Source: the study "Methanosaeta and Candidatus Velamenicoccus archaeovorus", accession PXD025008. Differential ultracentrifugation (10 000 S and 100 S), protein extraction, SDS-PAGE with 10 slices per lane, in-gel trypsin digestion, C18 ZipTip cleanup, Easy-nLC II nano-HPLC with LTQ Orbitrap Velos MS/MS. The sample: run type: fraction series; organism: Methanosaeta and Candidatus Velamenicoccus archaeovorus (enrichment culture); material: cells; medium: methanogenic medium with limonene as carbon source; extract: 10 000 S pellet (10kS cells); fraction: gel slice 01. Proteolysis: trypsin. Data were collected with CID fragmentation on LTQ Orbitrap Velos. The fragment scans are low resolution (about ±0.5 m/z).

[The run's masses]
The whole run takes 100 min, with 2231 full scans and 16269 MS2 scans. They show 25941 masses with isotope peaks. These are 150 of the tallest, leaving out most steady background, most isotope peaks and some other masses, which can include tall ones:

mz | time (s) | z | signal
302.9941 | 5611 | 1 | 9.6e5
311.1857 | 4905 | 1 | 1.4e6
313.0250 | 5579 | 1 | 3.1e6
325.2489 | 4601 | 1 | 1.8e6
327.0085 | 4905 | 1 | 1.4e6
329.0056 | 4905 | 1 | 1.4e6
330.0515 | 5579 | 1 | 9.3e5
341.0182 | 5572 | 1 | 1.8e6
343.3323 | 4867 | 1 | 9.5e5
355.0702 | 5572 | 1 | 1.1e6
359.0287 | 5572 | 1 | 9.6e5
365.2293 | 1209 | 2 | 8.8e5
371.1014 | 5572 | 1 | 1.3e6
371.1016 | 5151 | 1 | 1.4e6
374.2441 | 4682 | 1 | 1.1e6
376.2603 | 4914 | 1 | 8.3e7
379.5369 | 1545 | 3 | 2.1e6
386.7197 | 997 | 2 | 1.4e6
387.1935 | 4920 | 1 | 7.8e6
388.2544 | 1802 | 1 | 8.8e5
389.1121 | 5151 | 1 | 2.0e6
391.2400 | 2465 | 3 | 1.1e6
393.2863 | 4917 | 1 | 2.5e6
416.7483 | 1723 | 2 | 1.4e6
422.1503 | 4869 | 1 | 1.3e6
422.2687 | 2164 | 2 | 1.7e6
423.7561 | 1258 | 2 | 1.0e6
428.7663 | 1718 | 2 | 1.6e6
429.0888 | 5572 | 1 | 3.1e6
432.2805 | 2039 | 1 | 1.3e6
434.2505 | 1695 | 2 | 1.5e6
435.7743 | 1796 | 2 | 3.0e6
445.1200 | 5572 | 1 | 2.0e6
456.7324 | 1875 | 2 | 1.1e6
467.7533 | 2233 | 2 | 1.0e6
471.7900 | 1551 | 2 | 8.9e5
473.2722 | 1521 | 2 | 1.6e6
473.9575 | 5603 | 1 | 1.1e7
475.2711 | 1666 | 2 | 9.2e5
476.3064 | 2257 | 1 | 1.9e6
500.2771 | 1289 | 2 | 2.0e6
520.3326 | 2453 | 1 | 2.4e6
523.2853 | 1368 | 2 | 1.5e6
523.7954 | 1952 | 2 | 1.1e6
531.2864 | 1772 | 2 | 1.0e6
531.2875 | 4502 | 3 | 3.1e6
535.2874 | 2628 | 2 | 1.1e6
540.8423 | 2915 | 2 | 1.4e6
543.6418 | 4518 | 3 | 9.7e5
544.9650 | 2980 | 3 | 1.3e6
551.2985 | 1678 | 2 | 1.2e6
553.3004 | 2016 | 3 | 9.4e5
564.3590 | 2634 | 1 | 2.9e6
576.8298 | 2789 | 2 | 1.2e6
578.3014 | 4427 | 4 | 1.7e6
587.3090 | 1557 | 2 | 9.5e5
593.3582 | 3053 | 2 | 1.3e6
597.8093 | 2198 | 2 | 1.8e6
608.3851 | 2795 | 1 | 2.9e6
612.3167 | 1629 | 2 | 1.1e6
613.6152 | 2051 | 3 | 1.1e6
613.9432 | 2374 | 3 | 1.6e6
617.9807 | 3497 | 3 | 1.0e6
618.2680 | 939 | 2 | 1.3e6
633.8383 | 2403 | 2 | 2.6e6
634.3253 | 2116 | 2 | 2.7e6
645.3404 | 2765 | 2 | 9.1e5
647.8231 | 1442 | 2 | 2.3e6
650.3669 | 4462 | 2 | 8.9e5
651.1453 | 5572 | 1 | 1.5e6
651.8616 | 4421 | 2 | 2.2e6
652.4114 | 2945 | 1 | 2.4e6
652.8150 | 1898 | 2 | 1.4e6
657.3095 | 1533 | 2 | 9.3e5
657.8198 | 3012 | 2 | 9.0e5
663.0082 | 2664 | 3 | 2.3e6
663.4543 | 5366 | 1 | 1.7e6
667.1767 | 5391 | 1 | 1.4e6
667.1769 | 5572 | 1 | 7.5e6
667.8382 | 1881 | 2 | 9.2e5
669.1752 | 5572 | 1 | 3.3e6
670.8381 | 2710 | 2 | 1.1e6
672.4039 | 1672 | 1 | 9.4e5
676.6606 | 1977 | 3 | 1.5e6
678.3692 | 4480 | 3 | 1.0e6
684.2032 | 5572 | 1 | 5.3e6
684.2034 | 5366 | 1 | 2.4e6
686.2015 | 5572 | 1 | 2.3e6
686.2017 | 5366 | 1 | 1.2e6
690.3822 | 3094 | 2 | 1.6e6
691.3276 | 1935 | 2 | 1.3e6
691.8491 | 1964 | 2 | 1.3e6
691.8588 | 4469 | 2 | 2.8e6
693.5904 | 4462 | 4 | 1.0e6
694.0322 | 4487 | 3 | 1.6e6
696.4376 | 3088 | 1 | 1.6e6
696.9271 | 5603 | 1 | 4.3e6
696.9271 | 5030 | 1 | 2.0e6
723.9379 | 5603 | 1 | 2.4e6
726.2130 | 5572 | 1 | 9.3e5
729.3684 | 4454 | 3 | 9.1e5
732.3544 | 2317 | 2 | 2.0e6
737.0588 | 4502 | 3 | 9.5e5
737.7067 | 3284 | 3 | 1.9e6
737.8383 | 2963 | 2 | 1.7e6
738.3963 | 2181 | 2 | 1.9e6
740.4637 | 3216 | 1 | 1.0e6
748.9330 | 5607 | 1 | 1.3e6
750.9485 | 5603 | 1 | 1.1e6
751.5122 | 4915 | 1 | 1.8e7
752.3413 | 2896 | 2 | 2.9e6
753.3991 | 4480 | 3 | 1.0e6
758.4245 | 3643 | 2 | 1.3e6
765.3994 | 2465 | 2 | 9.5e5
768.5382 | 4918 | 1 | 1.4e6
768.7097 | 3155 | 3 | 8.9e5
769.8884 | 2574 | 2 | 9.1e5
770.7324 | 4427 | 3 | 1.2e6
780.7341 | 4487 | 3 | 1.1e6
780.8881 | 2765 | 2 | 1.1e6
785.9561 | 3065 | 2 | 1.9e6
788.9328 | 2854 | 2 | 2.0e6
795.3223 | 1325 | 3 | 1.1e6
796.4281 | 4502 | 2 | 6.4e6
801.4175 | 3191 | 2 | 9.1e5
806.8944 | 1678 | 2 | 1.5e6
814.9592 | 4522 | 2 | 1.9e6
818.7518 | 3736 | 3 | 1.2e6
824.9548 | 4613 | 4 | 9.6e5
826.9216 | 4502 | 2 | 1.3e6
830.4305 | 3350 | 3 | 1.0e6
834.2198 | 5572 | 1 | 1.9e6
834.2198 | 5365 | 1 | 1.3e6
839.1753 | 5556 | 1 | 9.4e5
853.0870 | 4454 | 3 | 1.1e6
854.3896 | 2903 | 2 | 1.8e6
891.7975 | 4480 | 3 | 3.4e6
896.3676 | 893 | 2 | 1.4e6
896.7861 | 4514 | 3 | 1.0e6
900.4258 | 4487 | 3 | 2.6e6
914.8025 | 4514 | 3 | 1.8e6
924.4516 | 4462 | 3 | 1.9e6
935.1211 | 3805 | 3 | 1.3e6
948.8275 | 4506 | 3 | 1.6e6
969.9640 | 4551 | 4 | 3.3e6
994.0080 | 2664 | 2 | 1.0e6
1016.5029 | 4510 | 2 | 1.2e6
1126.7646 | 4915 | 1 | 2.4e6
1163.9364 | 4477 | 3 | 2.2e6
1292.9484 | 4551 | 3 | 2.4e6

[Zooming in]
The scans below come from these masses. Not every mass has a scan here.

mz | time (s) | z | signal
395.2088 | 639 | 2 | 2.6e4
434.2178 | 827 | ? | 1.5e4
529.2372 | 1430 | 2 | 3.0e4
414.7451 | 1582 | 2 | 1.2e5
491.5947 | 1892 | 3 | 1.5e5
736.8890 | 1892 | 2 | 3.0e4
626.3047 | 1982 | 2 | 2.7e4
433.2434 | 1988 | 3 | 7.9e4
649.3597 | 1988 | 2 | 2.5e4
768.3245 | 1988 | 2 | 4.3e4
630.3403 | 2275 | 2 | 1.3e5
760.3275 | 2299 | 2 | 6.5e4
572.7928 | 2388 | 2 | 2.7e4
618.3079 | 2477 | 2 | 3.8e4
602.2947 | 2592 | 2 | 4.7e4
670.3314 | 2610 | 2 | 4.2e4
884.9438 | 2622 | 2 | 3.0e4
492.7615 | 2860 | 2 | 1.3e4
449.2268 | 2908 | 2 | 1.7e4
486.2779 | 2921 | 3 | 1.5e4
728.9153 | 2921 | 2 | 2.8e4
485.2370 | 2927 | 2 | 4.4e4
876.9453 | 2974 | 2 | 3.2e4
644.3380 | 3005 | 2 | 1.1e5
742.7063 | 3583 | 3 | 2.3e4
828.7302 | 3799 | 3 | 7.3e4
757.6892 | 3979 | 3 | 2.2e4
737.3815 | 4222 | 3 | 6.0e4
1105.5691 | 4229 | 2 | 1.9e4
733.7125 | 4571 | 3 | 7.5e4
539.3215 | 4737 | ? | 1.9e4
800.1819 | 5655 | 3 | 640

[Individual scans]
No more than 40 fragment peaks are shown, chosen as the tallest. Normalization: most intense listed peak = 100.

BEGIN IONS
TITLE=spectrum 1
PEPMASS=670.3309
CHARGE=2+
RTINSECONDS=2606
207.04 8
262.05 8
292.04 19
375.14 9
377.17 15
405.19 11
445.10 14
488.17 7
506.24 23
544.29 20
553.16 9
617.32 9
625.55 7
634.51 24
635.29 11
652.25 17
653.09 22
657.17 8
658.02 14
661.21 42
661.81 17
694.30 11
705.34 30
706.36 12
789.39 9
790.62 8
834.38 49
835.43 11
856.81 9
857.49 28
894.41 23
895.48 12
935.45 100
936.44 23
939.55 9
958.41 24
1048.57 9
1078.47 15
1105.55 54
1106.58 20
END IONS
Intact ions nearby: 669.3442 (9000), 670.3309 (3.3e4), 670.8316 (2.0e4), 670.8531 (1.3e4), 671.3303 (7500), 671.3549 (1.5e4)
Suggested sequence: AYGLTEAQMLDK
Estimated confidence: 0.99
Labelled peaks: 207.04 is a2; 262.05 is y2; 292.04 is b3; 375.14 is y3; 377.17 is a4; 405.19 is b4; 506.24 is y4 or b5; 617.32 is b6-H2O or y5-NH3; 661.21 is p-H2O^2; 705.34 is y6; 706.36 is b7; 834.38 is y7; 835.43 is y7 M+1; 935.45 is y8; 936.44 is y8 M+1; 1048.57 is y9; 1078.47 is b10; 1105.55 is y10; 1106.58 is y10 M+1

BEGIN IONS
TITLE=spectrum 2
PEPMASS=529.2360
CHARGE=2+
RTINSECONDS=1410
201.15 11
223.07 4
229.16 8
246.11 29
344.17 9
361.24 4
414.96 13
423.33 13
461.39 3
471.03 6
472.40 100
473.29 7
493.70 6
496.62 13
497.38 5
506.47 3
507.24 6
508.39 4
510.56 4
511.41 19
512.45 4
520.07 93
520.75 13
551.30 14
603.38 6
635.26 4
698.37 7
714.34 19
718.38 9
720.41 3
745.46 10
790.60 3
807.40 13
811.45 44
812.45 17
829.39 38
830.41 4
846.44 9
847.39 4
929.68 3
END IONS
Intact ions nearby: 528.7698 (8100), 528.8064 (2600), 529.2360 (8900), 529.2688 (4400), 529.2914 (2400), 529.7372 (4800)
Suggested sequence: DLDYQTM[Oxidation]R
Estimated confidence: 0.95
Labelled peaks: 201.15 is a2; 229.16 is b2; 344.17 is b3; 423.33 is y3; 507.24 is b4; 520.07 is p-H2O^2; 551.30 is y4; 635.26 is b5; 714.34 is y5; 718.38 is b6-H2O; 829.39 is y6; 830.41 is y6 M+1

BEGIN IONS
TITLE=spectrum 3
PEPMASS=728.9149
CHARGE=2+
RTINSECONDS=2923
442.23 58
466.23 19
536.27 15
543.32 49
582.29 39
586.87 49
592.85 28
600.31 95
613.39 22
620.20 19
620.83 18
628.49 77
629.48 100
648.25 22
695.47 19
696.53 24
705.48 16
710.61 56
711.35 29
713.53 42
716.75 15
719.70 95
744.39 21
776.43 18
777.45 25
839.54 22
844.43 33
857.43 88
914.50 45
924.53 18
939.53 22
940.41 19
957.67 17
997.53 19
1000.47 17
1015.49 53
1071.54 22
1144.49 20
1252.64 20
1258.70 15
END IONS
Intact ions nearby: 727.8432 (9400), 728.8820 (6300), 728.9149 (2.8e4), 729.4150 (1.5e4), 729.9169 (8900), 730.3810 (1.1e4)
Suggested sequence: VVATEIMIGTPAVR
Estimated confidence: 0.99
Labelled peaks: 442.23 is y4; 543.32 is y5; 582.29 is y6-H2O; 600.31 is y6; 613.39 is b6; 620.83 is y12-H2O^2; 695.47 is y7-H2O; 713.53 is y7; 719.70 is p-H2O^2; 744.39 is b7; 839.54 is b8-H2O; 844.43 is y8; 857.43 is b8; 914.50 is b9; 939.53 is y9-H2O; 957.67 is y9; 997.53 is b10-H2O; 1015.49 is b10; 1258.70 is y12

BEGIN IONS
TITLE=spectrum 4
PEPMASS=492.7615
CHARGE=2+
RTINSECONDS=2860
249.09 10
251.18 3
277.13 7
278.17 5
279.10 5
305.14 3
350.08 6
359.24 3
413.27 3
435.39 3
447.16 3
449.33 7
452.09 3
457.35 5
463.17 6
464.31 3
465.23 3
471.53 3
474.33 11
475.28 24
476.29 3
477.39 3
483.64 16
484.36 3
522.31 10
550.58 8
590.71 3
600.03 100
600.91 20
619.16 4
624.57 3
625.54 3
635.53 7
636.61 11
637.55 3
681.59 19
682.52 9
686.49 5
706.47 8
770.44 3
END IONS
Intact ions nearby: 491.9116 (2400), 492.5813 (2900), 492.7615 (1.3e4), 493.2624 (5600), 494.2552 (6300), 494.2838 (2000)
Suggested sequence: DYALYLAR
Estimated confidence: 0.90
Labelled peaks: 251.18 is a2; 279.10 is b2; 350.08 is b3; 359.24 is y3; 463.17 is b4; 483.64 is p-H2O^2; 522.31 is y4; 635.53 is y5; 706.47 is y6

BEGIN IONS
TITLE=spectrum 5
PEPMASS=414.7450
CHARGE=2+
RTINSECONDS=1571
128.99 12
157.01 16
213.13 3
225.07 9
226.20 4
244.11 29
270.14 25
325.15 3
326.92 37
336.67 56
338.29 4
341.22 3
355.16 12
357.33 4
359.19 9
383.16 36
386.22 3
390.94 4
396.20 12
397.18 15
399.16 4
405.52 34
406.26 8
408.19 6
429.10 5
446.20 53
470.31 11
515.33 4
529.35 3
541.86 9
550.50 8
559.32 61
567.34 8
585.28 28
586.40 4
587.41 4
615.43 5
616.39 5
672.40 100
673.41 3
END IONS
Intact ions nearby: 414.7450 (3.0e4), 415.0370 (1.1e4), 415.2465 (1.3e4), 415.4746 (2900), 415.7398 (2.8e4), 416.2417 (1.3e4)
Suggested sequence: GVLLSDPK
Estimated confidence: 0.99
Labelled peaks: 128.99 is a2 or y1-H2O; 157.01 is b2; 244.11 is y2; 270.14 is b3; 336.67 is y6^2; 341.22 is y3-H2O; 359.19 is y3; 383.16 is b4; 386.22 is y7^2; 405.52 is p-H2O^2; 429.10 is y4-NH3; 446.20 is y4; 470.31 is b5; 559.32 is y5; 567.34 is b6-H2O; 585.28 is b6; 586.40 is b6 M+1; 672.40 is y6; 673.41 is y6 M+1

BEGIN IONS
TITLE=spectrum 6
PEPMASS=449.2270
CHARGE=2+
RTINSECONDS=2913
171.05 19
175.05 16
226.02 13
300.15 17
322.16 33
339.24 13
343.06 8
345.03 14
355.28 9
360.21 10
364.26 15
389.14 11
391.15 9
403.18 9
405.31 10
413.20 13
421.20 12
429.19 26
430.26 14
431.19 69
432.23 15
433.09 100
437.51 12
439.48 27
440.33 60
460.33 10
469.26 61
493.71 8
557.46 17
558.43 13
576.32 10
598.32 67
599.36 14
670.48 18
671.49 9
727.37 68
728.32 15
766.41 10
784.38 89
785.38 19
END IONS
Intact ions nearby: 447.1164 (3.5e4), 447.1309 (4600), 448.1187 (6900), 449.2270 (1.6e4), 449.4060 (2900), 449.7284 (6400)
Suggested sequence: LGEEFFR
Estimated confidence: 0.99
Labelled peaks: 171.05 is b2; 175.05 is y1; 300.15 is b3; 322.16 is y2; 364.26 is y5^2; 429.19 is b4; 440.33 is p-H2O^2; 469.26 is y3; 576.32 is b5; 598.32 is y4; 599.36 is y4 M+1; 727.37 is y5; 728.32 is y5 M+1; 784.38 is y6; 785.38 is y6 M+1

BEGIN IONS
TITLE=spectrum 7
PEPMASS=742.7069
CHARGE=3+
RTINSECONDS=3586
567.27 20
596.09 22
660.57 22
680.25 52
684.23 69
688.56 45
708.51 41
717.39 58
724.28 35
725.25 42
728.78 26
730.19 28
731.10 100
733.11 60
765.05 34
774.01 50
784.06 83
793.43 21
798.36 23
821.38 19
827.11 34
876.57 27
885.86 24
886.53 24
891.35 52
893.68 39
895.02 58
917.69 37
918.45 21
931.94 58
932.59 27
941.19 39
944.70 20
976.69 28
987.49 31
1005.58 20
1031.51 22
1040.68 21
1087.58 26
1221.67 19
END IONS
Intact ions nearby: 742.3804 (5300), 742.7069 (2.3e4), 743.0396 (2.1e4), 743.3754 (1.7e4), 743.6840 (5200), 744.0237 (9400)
Suggested sequence: [Gln->pyro-Glu]-QVQVEIIGHSFEDTNTVAQK
Estimated confidence: 0.99
Labelled peaks: 567.27 is b5; 660.57 is y6; 680.25 is b6; 688.56 is y12^2; 717.39 is y13^2; 774.01 is y14^2; 784.06 is b14^2; 793.43 is b7; 821.38 is y15-H2O^2; 876.57 is y8; 891.35 is b16^2; 895.02 is y16^2; 941.19 is b17^2; 944.70 is y17^2; 976.69 is b18^2; 987.49 is b9; 1005.58 is y9; 1031.51 is b19-H2O^2; 1040.68 is b19^2; 1221.67 is b11

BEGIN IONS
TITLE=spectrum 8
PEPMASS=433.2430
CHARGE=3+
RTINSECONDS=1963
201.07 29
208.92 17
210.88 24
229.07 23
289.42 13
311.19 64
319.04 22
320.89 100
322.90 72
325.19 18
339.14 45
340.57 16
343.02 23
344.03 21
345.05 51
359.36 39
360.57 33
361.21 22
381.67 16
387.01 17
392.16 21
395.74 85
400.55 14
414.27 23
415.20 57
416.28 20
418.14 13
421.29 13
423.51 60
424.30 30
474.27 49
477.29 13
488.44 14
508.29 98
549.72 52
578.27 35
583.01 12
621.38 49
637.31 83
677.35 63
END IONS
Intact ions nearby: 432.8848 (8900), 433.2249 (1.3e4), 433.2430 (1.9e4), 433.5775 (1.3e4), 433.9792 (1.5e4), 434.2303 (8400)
Suggested sequence: LHTPEVIYTPK
Estimated confidence: 0.90
Labelled peaks: 311.19 is y5^2; 339.14 is b6^2; 361.21 is y6^2; 395.74 is b7^2 or y10^3; 421.29 is a4; 477.29 is b8^2; 508.29 is y4; 578.27 is b5; 621.38 is y5; 677.35 is b6

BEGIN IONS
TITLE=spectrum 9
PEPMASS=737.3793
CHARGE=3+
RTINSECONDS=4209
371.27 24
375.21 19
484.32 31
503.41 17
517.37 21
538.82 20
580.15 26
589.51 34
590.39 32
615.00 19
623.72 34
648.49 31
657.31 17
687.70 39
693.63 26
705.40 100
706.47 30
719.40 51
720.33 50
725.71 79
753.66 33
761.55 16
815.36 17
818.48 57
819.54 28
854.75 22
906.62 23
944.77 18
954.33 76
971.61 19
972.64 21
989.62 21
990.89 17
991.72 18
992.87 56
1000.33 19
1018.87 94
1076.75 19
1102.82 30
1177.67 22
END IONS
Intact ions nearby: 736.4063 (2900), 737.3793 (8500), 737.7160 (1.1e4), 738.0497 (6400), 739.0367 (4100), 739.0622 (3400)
Suggested sequence: NPPILILDEATSQLDSQAER
Estimated confidence: 0.99
Labelled peaks: 375.21 is y3; 503.41 is y4; 517.37 is b5-H2O or y9^2; 538.82 is b10^2; 589.51 is b11^2; 590.39 is y5; 648.49 is b6; 705.40 is y6; 706.47 is y6 M+1; 725.71 is y13^2; 753.66 is b14^2; 761.55 is b7; 818.48 is y7; 819.54 is y7 M+1; 854.75 is b16^2; 954.33 is b18^2; 1000.33 is y18^2; 1018.87 is b19^2; 1076.75 is b10; 1177.67 is b11

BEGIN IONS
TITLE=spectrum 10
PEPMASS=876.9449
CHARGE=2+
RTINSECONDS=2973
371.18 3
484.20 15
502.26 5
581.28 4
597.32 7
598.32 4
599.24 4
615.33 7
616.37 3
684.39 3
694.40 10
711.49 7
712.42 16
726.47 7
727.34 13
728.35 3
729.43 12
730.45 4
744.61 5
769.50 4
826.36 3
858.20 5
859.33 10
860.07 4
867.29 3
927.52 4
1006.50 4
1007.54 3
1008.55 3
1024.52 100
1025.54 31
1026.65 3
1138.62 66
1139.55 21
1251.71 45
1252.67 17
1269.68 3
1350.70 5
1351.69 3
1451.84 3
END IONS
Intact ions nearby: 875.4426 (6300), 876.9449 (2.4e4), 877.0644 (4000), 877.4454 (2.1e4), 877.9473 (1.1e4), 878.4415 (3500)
Suggested sequence: MGITVLNPTVNESYSK
Estimated confidence: 0.99
Labelled peaks: 484.20 is y4; 502.26 is b5; 597.32 is b6-H2O; 615.33 is b6; 616.37 is b6 M+1; 711.49 is b7-H2O; 712.42 is b7-NH3; 726.47 is y13^2; 727.34 is y6; 728.35 is y6 M+1; 729.43 is b7; 730.45 is b7 M+1; 826.36 is y7; 1006.50 is y9-H2O; 1008.55 is b10-H2O; 1024.52 is y9; 1025.54 is y9 M+1; 1138.62 is y10; 1139.55 is y10 M+1; 1251.71 is y11; 1269.68 is b12; 1350.70 is y12; 1351.69 is y12 M+1; 1451.84 is y13

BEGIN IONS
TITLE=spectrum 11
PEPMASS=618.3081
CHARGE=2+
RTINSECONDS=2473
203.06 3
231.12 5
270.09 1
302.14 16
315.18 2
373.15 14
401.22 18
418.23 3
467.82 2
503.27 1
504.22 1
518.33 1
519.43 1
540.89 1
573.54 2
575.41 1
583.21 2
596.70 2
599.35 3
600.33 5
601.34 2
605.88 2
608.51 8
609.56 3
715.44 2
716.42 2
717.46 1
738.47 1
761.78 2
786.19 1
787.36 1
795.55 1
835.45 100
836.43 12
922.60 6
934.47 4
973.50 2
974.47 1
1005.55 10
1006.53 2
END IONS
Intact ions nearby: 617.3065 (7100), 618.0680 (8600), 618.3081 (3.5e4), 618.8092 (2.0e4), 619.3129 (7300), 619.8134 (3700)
Suggested sequence: VMAVPYADVDR
Estimated confidence: 0.99
Labelled peaks: 203.06 is a2; 231.12 is b2; 302.14 is b3; 373.15 is a4; 401.22 is b4; 418.23 is y7^2; 467.82 is y8^2; 835.45 is y7; 836.43 is y7 M+1; 934.47 is y8; 1005.55 is y9; 1006.53 is y9 M+1

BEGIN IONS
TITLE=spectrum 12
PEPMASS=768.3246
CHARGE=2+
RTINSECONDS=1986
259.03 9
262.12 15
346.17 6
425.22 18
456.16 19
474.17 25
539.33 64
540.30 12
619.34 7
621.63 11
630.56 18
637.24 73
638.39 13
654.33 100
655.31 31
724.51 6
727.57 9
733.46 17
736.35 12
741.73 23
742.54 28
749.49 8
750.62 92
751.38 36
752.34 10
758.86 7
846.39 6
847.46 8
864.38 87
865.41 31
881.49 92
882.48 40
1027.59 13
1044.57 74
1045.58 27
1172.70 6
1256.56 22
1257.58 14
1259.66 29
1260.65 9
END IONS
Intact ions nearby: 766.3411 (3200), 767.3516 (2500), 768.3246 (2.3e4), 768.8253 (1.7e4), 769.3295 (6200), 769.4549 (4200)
Suggested sequence: EM[Oxidation]SQYNLDNYSR
Estimated confidence: 0.99
Labelled peaks: 259.03 is b2-H2O; 262.12 is y2; 346.17 is b3-H2O; 425.22 is y3; 474.17 is b4-H2O; 539.33 is y4; 540.30 is y4 M+1; 630.56 is y10^2; 654.33 is y5; 749.49 is y6-H2O; 864.38 is b7-H2O; 865.41 is b7-H2O M+1; 881.49 is y7; 1027.59 is y8-NH3; 1044.57 is y8; 1045.58 is y8 M+1; 1172.70 is y9; 1256.56 is b10-H2O; 1259.66 is y10; 1260.65 is y10 M+1

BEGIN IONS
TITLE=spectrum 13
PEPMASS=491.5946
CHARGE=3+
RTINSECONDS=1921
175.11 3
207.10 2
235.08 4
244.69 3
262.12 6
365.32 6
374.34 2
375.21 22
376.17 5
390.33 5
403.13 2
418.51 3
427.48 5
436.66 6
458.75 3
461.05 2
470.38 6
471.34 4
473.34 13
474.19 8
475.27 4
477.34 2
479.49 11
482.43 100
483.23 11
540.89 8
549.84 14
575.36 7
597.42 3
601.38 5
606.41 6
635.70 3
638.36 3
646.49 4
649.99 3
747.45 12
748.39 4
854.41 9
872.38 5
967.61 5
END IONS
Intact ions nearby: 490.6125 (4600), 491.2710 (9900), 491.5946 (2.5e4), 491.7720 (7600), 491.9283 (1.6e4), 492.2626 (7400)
Suggested sequence: EGRPSESEILISR
Estimated confidence: 0.99
Labelled peaks: 175.11 is y1; 244.69 is y4^2; 262.12 is y2; 375.21 is y3; 376.17 is y3 M+1; 436.66 is b8^2; 470.38 is y4-H2O; 540.89 is b10-H2O^2; 549.84 is b10^2; 601.38 is y5; 606.41 is b11^2; 638.36 is b6-H2O; 649.99 is b12^2; 854.41 is b8-H2O; 872.38 is b8

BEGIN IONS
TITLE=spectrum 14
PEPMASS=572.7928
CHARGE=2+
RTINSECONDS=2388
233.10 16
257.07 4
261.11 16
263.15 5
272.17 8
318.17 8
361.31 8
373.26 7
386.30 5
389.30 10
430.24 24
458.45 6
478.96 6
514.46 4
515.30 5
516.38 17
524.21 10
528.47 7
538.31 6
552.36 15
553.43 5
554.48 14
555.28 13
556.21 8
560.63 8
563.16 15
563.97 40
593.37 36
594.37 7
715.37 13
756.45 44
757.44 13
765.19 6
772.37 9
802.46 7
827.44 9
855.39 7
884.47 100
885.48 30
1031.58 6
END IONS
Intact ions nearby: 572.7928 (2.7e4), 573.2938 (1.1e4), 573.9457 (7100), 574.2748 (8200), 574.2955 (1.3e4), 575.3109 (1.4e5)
Suggested sequence: IFGAYYGTPR
Estimated confidence: 0.99
Labelled peaks: 233.10 is a2; 261.11 is b2; 272.17 is y2; 318.17 is b3; 361.31 is a4; 373.26 is y3; 389.30 is b4; 430.24 is y4; 516.38 is y9^2; 552.36 is b5; 553.43 is b5 M+1; 563.97 is p-H2O^2; 593.37 is y5; 594.37 is y5 M+1; 715.37 is b6; 756.45 is y6; 757.44 is y6 M+1; 772.37 is b7; 827.44 is y7; 855.39 is b8-H2O; 884.47 is y8; 885.48 is y8 M+1; 1031.58 is y9

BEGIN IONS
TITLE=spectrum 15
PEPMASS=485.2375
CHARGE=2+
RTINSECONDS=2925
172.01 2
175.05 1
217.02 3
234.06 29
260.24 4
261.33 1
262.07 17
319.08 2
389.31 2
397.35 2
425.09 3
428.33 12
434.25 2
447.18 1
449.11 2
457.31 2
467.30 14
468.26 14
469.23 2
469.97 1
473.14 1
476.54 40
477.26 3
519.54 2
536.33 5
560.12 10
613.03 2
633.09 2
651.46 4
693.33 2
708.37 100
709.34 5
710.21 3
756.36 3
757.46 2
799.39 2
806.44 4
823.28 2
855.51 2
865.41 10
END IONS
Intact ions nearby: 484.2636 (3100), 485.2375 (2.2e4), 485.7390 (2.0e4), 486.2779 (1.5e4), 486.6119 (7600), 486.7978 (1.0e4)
Suggested sequence: NFGDFEIK
Estimated confidence: 0.99
Labelled peaks: 234.06 is a2; 260.24 is y2; 262.07 is b2; 428.33 is y7^2; 434.25 is b4; 476.54 is p-H2O^2; 536.33 is y4; 651.46 is y5; 693.33 is b6-NH3; 708.37 is y6; 709.34 is y6 M+1; 806.44 is b7-NH3; 823.28 is b7; 855.51 is y7

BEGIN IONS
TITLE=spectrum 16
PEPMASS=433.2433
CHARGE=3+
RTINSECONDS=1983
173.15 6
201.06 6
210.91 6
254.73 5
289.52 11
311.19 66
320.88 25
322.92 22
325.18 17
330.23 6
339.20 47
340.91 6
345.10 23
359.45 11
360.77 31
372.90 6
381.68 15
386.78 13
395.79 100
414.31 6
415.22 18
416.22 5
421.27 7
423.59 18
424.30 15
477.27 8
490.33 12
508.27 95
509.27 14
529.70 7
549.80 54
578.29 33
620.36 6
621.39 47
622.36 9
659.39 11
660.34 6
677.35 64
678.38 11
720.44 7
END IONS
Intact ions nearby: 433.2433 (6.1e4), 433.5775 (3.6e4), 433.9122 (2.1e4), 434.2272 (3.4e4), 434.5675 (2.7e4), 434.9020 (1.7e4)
Same precursor as scan 8 and at about the same time. The peaks in common include that scan's b5, b6, b6^2, b8^2, y4, y5, y5^2 and y6^2.
Suggested sequence: LHTPEVIYTPK
Estimated confidence: 0.90
Labelled peaks: 173.15 is y3^2; 254.73 is y4^2; 289.52 is b5^2; 311.19 is y5^2; 330.23 is b6-H2O^2; 339.20 is b6^2; 345.10 is y3; 360.77 is y6^2; 386.78 is b7-H2O^2; 395.79 is b7^2 or y10^3; 421.27 is a4; 477.27 is b8^2; 490.33 is y4-H2O; 508.27 is y4; 509.27 is y4 M+1; 578.29 is b5; 621.39 is y5; 622.36 is y5 M+1; 659.39 is b6-H2O; 660.34 is b6-H2O M+1; 677.35 is b6; 678.38 is b6 M+1; 720.44 is y6

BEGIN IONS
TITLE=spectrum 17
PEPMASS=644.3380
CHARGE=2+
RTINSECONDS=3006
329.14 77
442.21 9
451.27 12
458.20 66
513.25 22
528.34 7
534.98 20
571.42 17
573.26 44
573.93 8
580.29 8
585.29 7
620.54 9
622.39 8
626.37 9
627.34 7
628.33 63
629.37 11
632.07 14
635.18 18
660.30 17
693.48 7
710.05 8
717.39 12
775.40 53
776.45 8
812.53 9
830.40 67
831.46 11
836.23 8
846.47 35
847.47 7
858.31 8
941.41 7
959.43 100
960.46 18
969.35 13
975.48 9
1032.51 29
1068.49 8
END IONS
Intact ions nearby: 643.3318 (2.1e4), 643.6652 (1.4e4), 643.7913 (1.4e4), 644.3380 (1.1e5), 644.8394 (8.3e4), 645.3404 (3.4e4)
Suggested sequence: AAIGEAFGLEPGR
Estimated confidence: 0.99
Labelled peaks: 329.14 is y3; 442.21 is b5; 458.20 is y4; 513.25 is b6; 571.42 is y5; 573.26 is y11^2; 628.33 is y6; 629.37 is y6 M+1; 635.18 is p-H2O^2; 660.30 is b7; 717.39 is b8; 775.40 is y7; 776.45 is y7 M+1; 830.40 is b9; 831.46 is b9 M+1; 846.47 is y8; 847.47 is y8 M+1; 941.41 is b10-H2O; 959.43 is b10; 960.46 is b10 M+1; 975.48 is y9; 1032.51 is y10

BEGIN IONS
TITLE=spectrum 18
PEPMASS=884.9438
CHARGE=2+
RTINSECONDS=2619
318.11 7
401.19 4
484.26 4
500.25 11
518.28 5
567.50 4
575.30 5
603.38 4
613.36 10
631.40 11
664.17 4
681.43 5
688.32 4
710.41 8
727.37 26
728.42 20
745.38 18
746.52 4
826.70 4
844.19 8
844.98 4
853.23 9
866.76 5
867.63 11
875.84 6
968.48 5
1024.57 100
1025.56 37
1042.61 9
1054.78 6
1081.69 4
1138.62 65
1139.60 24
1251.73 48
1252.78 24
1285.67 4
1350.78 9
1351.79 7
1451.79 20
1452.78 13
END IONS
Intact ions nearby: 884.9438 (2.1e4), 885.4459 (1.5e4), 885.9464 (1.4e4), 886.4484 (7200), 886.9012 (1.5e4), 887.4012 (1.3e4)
Relative to scan 10, this peptide measures about 16.00 Da heavier. Recurring here: scan 10's y4, y6, y9, y10, y11, y12 and y13. Shifted by that mass: that scan's b5 to 518.28, b6 to 631.40, b7 to 745.38, b12 to 1285.67.
Suggested sequence: M[Oxidation]GITVLNPTVNESYSK
Estimated confidence: 0.99
Labelled peaks: 318.11 is b3; 401.19 is b4-H2O; 484.26 is y4; 500.25 is b5-H2O; 518.28 is b5; 603.38 is a6; 613.36 is y5 or b6-H2O; 631.40 is b6; 710.41 is y6-NH3; 727.37 is y6; 745.38 is b7; 746.52 is b7 M+1; 1024.57 is y9; 1025.56 is y9 M+1; 1042.61 is b10; 1138.62 is y10; 1251.73 is y11; 1252.78 is y11 M+1; 1285.67 is b12; 1350.78 is y12; 1351.79 is y12 M+1; 1451.79 is y13; 1452.78 is y13 M+1

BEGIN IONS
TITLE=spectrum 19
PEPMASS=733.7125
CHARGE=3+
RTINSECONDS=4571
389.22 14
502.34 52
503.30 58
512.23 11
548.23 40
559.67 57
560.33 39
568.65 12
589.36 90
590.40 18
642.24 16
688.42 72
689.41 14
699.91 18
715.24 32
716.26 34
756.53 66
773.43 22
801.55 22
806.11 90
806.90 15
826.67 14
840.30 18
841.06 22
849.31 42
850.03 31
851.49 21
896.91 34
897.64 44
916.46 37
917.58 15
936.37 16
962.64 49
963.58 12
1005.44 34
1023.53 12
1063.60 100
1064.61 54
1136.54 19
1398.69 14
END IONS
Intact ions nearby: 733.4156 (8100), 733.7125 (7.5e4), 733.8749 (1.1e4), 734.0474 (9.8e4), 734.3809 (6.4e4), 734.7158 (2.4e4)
Suggested sequence: M[Oxidation]IDATPQYSIFDIVSILEK
Estimated confidence: 0.99
Labelled peaks: 389.22 is y3; 502.34 is y4; 503.30 is b9-H2O^2; 512.23 is b9^2; 548.23 is b5; 559.67 is b10-H2O^2; 568.65 is b10^2; 589.36 is y5; 590.40 is y5 M+1; 642.24 is b11^2; 688.42 is y6; 689.41 is y6 M+1; 699.91 is b12^2; 756.53 is b13^2; 773.43 is b7; 801.55 is y7; 806.11 is b14^2; 826.67 is y14^2; 849.31 is b15^2; 896.91 is b16-H2O^2; 916.46 is y8; 917.58 is y8 M+1; 936.37 is b8; 962.64 is b17^2; 1005.44 is b9-H2O; 1023.53 is b9; 1063.60 is y9; 1064.61 is y9 M+1; 1136.54 is b10; 1398.69 is b12

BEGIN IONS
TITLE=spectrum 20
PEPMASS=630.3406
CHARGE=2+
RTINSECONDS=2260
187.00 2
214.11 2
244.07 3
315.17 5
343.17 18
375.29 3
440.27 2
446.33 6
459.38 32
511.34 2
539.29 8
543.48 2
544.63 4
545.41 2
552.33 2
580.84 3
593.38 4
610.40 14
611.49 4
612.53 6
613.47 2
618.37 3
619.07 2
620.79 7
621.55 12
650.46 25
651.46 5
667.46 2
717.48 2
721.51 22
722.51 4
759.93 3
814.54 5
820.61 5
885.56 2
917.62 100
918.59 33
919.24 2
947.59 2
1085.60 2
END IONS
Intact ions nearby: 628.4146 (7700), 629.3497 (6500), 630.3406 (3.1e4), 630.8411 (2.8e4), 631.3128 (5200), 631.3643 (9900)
Suggested sequence: VGGEPVAGFATVR
Estimated confidence: 0.99
Labelled peaks: 315.17 is a4; 343.17 is b4; 375.29 is y3; 440.27 is b5; 446.33 is y4; 459.38 is y9^2; 511.34 is a6; 539.29 is b6; 580.84 is y12^2; 593.38 is y5; 610.40 is b7; 611.49 is b7 M+1; 621.55 is p-H2O^2; 650.46 is y6; 651.46 is y6 M+1; 667.46 is b8; 721.51 is y7; 722.51 is y7 M+1; 814.54 is b9; 820.61 is y8; 885.56 is b10; 917.62 is y9; 918.59 is y9 M+1

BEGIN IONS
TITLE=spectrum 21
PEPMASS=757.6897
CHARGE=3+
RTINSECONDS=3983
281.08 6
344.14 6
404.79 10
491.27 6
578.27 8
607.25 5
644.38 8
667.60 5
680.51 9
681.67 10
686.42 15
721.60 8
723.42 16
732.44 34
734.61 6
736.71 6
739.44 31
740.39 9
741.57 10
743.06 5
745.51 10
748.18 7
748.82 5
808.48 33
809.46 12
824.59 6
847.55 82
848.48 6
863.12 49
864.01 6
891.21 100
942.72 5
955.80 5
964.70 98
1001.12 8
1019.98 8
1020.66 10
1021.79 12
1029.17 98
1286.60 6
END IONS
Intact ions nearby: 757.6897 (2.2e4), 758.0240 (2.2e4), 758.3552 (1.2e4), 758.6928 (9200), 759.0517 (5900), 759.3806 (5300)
Suggested sequence: DVEFSPEDASRTEPEFLFR
Estimated confidence: 0.90
Labelled peaks: 344.14 is b3; 404.79 is y6^2; 491.27 is b4; 578.27 is b5; 680.51 is y17-H2O^3; 686.42 is y17^3; 723.42 is b13-H2O^2; 732.44 is b13^2; 734.61 is y12^2; 808.48 is y6; 809.46 is y6 M+1; 847.55 is y14^2; 891.21 is y15^2; 964.70 is y16^2; 1019.98 is y17-H2O^2; 1029.17 is y17^2

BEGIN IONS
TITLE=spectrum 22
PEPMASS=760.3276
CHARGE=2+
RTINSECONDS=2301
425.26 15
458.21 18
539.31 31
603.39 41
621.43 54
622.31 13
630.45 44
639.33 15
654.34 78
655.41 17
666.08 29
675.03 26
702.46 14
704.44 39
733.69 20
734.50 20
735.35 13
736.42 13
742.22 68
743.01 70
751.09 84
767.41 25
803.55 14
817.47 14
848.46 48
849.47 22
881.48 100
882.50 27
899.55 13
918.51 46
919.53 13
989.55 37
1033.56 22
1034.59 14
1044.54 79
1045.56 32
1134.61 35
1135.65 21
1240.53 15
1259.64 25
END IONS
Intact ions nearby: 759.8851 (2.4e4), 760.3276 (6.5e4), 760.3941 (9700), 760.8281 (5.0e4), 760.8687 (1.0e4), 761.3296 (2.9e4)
Compared with scan 12, the neutral mass is about 15.99 Da lighter. Recurring here: scan 12's y3, y4, y5, y7, y8, y10 and y10^2.
Suggested sequence: EMSQYNLDNYSR
Estimated confidence: 0.99
Labelled peaks: 425.26 is y3; 458.21 is b4-H2O; 539.31 is y4; 630.45 is y10^2; 639.33 is b5; 654.34 is y5; 655.41 is y5 M+1; 751.09 is p-H2O^2; 767.41 is y6; 848.46 is b7-H2O; 849.47 is b7-H2O M+1; 881.48 is y7; 882.50 is y7 M+1; 1044.54 is y8; 1045.56 is y8 M+1; 1240.53 is b10-H2O; 1259.64 is y10

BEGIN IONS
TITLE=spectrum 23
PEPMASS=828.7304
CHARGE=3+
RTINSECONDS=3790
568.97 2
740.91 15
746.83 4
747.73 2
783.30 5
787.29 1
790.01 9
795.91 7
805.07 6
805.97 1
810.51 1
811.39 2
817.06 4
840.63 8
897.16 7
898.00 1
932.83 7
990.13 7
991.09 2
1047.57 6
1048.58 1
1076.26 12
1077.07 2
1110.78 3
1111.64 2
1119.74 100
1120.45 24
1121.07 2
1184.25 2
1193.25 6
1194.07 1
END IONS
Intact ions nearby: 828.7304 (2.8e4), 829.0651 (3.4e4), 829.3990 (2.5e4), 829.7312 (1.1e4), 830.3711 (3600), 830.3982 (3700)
Suggested sequence: VFSGDDALADEIDDQYKIDINK
Estimated confidence: 0.99
Labelled peaks: 740.91 is y20-NH3^3 or y20-H2O^3; 790.01 is y21-NH3^3 or y21-H2O^3; 805.07 is b8; 805.97 is b8 M+1; 840.63 is y14^2; 1076.26 is y19^2; 1119.74 is y20^2; 1120.45 is b11

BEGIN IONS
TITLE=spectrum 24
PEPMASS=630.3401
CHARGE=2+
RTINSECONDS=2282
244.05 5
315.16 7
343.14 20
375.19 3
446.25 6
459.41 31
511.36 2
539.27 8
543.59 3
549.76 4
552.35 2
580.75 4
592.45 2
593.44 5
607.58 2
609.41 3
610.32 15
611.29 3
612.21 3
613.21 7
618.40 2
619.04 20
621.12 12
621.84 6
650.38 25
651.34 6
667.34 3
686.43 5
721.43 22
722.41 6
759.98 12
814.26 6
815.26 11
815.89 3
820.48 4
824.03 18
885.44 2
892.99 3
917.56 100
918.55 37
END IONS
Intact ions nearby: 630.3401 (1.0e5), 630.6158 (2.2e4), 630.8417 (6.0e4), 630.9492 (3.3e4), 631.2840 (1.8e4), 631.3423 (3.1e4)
Same precursor as scan 20 and at about the same time. The peaks in common include that scan's y3, y4, y5, y6, y7, y8, y9 and y9^2.
Suggested sequence: VGGEPVAGFATVR
Estimated confidence: 0.99
Labelled peaks: 315.16 is a4; 343.14 is b4; 375.19 is y3; 446.25 is y4; 459.41 is y9^2; 511.36 is a6; 539.27 is b6; 552.35 is y11^2; 592.45 is b7-H2O; 593.44 is y5; 610.32 is b7; 611.29 is b7 M+1; 621.12 is p-H2O^2; 650.38 is y6; 651.34 is y6 M+1; 667.34 is b8; 721.43 is y7; 722.41 is y7 M+1; 820.48 is y8; 885.44 is b10; 917.56 is y9; 918.55 is y9 M+1

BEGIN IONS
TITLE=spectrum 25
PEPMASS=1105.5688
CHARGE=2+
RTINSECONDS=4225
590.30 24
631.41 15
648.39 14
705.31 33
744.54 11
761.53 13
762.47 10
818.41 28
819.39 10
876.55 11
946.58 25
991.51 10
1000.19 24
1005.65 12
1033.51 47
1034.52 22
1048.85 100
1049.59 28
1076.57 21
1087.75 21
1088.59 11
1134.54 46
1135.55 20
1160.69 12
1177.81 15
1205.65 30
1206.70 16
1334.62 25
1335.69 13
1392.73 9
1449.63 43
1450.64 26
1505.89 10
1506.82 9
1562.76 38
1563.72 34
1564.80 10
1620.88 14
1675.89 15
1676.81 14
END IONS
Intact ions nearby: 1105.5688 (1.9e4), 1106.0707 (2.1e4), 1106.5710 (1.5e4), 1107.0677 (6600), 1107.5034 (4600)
Same neutral mass as scan 9, in a different charge state and at about the same time. The peaks in common include scan 9's b6, b7, b10, y5, y6, y7 and y18^2.
Suggested sequence: NPPILILDEATSQLDSQAER
Estimated confidence: 0.99
Labelled peaks: 590.30 is y5; 631.41 is b6-NH3; 648.39 is b6; 705.31 is y6; 744.54 is b7-NH3; 761.53 is b7; 818.41 is y7; 819.39 is y7 M+1; 876.55 is b8; 946.58 is y8; 1000.19 is y18^2; 1005.65 is b9; 1033.51 is y9; 1034.52 is y9 M+1; 1048.85 is y19^2; 1076.57 is b10; 1134.54 is y10; 1135.55 is y10 M+1; 1160.69 is b11-NH3; 1205.65 is y11; 1206.70 is y11 M+1; 1334.62 is y12; 1335.69 is y12 M+1; 1392.73 is b13; 1449.63 is y13; 1450.64 is y13 M+1; 1505.89 is b14; 1506.82 is b14 M+1; 1562.76 is y14; 1563.72 is y14 M+1; 1620.88 is b15; 1675.89 is y15; 1676.81 is y15 M+1

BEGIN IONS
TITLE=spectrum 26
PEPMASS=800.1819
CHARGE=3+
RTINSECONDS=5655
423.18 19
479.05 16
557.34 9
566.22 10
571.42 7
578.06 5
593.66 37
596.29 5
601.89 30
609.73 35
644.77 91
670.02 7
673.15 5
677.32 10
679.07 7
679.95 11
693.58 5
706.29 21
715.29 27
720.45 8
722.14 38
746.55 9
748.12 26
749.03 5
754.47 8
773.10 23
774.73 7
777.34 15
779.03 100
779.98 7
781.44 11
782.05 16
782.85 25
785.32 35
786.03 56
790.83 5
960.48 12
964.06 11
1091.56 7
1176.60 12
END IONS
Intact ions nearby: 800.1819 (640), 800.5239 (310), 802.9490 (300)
Suggested sequence: unassigned

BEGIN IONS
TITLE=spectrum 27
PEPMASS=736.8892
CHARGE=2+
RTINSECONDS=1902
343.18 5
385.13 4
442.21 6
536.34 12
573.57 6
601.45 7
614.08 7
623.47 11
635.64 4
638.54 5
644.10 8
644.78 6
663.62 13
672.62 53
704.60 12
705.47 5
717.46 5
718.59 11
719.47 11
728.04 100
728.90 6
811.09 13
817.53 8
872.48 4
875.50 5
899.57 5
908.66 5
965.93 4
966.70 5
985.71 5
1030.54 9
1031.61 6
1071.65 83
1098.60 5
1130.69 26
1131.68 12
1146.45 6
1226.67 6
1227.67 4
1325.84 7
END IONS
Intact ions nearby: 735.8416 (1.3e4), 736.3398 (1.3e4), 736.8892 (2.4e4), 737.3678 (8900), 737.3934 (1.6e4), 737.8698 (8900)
Suggested sequence: EGRPSESEILISR
Estimated confidence: 0.99
Labelled peaks: 343.18 is b3; 601.45 is y5; 644.10 is y11^2; 663.62 is y12-H2O^2; 672.62 is y12^2; 728.04 is p-H2O^2; 817.53 is y7; 872.48 is b8; 985.71 is b9; 1098.60 is b10; 1130.69 is y10; 1131.68 is y10 M+1; 1325.84 is y12-H2O

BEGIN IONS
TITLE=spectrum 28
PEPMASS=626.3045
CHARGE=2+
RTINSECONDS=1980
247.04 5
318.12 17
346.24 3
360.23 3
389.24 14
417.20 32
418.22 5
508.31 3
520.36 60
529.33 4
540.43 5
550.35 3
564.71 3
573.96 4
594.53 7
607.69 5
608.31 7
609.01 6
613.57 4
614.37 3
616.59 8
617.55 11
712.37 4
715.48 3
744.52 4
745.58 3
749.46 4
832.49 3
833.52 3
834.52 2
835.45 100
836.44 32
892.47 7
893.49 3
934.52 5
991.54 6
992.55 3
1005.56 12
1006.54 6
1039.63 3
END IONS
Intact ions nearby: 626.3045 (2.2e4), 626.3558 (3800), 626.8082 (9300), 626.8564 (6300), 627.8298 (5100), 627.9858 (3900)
Against scan 11, this peptide measures about 15.99 Da heavier. The peaks in common include that scan's y7 and y9. Moved by the same mass: scan 11's b2 to 247.04, b3 to 318.12, b4 to 417.20.
Suggested sequence: VM[Oxidation]AVPYADVDR
Estimated confidence: 0.90
Labelled peaks: 247.04 is b2; 318.12 is b3; 389.24 is y3; 417.20 is b4; 617.55 is p-H2O^2; 835.45 is y7; 836.44 is y7 M+1; 1005.56 is y9; 1006.54 is y9 M+1

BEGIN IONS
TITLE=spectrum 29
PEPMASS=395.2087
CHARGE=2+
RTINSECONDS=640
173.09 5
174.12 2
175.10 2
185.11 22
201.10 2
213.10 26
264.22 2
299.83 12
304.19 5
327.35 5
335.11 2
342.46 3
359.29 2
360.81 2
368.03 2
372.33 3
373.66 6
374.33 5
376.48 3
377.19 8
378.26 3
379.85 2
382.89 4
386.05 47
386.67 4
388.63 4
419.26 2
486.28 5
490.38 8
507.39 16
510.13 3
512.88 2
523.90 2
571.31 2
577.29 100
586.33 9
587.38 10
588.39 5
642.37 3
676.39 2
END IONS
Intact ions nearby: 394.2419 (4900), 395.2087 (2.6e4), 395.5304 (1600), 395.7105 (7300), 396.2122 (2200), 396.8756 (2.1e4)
Suggested sequence: IVSADER
Estimated confidence: 0.99
Labelled peaks: 175.10 is y1; 185.11 is a2; 213.10 is b2; 304.19 is y2; 386.05 is p-H2O^2; 419.26 is y3; 486.28 is b5; 490.38 is y4; 577.29 is y5; 587.38 is a6; 676.39 is y6

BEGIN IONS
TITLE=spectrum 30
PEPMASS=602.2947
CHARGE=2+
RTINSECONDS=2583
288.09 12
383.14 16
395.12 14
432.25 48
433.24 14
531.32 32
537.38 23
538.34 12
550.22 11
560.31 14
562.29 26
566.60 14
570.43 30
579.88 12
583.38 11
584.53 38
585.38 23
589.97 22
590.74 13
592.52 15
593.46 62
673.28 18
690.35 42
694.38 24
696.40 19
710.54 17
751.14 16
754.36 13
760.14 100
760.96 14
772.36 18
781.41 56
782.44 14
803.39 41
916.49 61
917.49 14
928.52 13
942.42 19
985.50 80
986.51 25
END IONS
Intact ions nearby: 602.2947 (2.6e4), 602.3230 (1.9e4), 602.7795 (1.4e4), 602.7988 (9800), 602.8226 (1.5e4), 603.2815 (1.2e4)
Suggested sequence: AM[Oxidation]GFSYVSIGR
Estimated confidence: 0.99
Labelled peaks: 395.12 is a4; 432.25 is y4; 433.24 is y4 M+1; 531.32 is y5; 593.46 is p-H2O^2; 673.28 is b6; 694.38 is y6; 754.36 is b7-H2O; 772.36 is b7; 781.41 is y7; 782.44 is y7 M+1; 928.52 is y8; 985.50 is y9; 986.51 is y9 M+1

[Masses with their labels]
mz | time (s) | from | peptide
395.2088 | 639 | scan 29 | IVSADER
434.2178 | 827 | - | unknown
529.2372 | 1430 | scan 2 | DLDYQTM[Oxidation]R
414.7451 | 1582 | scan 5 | GVLLSDPK
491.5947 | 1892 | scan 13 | EGRPSESEILISR
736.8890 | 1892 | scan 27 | EGRPSESEILISR
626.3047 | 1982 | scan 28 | VM[Oxidation]AVPYADVDR
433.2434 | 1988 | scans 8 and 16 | LHTPEVIYTPK
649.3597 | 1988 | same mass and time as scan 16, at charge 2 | LHTPEVIYTPK
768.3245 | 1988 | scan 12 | EM[Oxidation]SQYNLDNYSR
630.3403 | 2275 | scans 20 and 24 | VGGEPVAGFATVR
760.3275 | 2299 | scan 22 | EMSQYNLDNYSR
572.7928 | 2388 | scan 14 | IFGAYYGTPR
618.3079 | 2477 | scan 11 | VMAVPYADVDR
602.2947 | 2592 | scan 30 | AM[Oxidation]GFSYVSIGR
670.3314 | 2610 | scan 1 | AYGLTEAQMLDK
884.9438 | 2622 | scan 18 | M[Oxidation]GITVLNPTVNESYSK
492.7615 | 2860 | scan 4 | DYALYLAR
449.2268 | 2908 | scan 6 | LGEEFFR
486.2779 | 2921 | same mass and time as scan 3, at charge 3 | VVATEIMIGTPAVR
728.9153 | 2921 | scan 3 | VVATEIMIGTPAVR
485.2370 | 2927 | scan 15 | NFGDFEIK
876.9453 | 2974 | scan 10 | MGITVLNPTVNESYSK
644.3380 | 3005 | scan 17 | AAIGEAFGLEPGR
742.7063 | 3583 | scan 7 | [Gln->pyro-Glu]-QVQVEIIGHSFEDTNTVAQK
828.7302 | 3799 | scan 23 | VFSGDDALADEIDDQYKIDINK
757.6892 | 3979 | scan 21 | DVEFSPEDASRTEPEFLFR
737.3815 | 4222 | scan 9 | NPPILILDEATSQLDSQAER
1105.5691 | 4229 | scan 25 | NPPILILDEATSQLDSQAER
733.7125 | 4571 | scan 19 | M[Oxidation]IDATPQYSIFDIVSILEK
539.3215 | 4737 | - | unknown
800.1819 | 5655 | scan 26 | unknown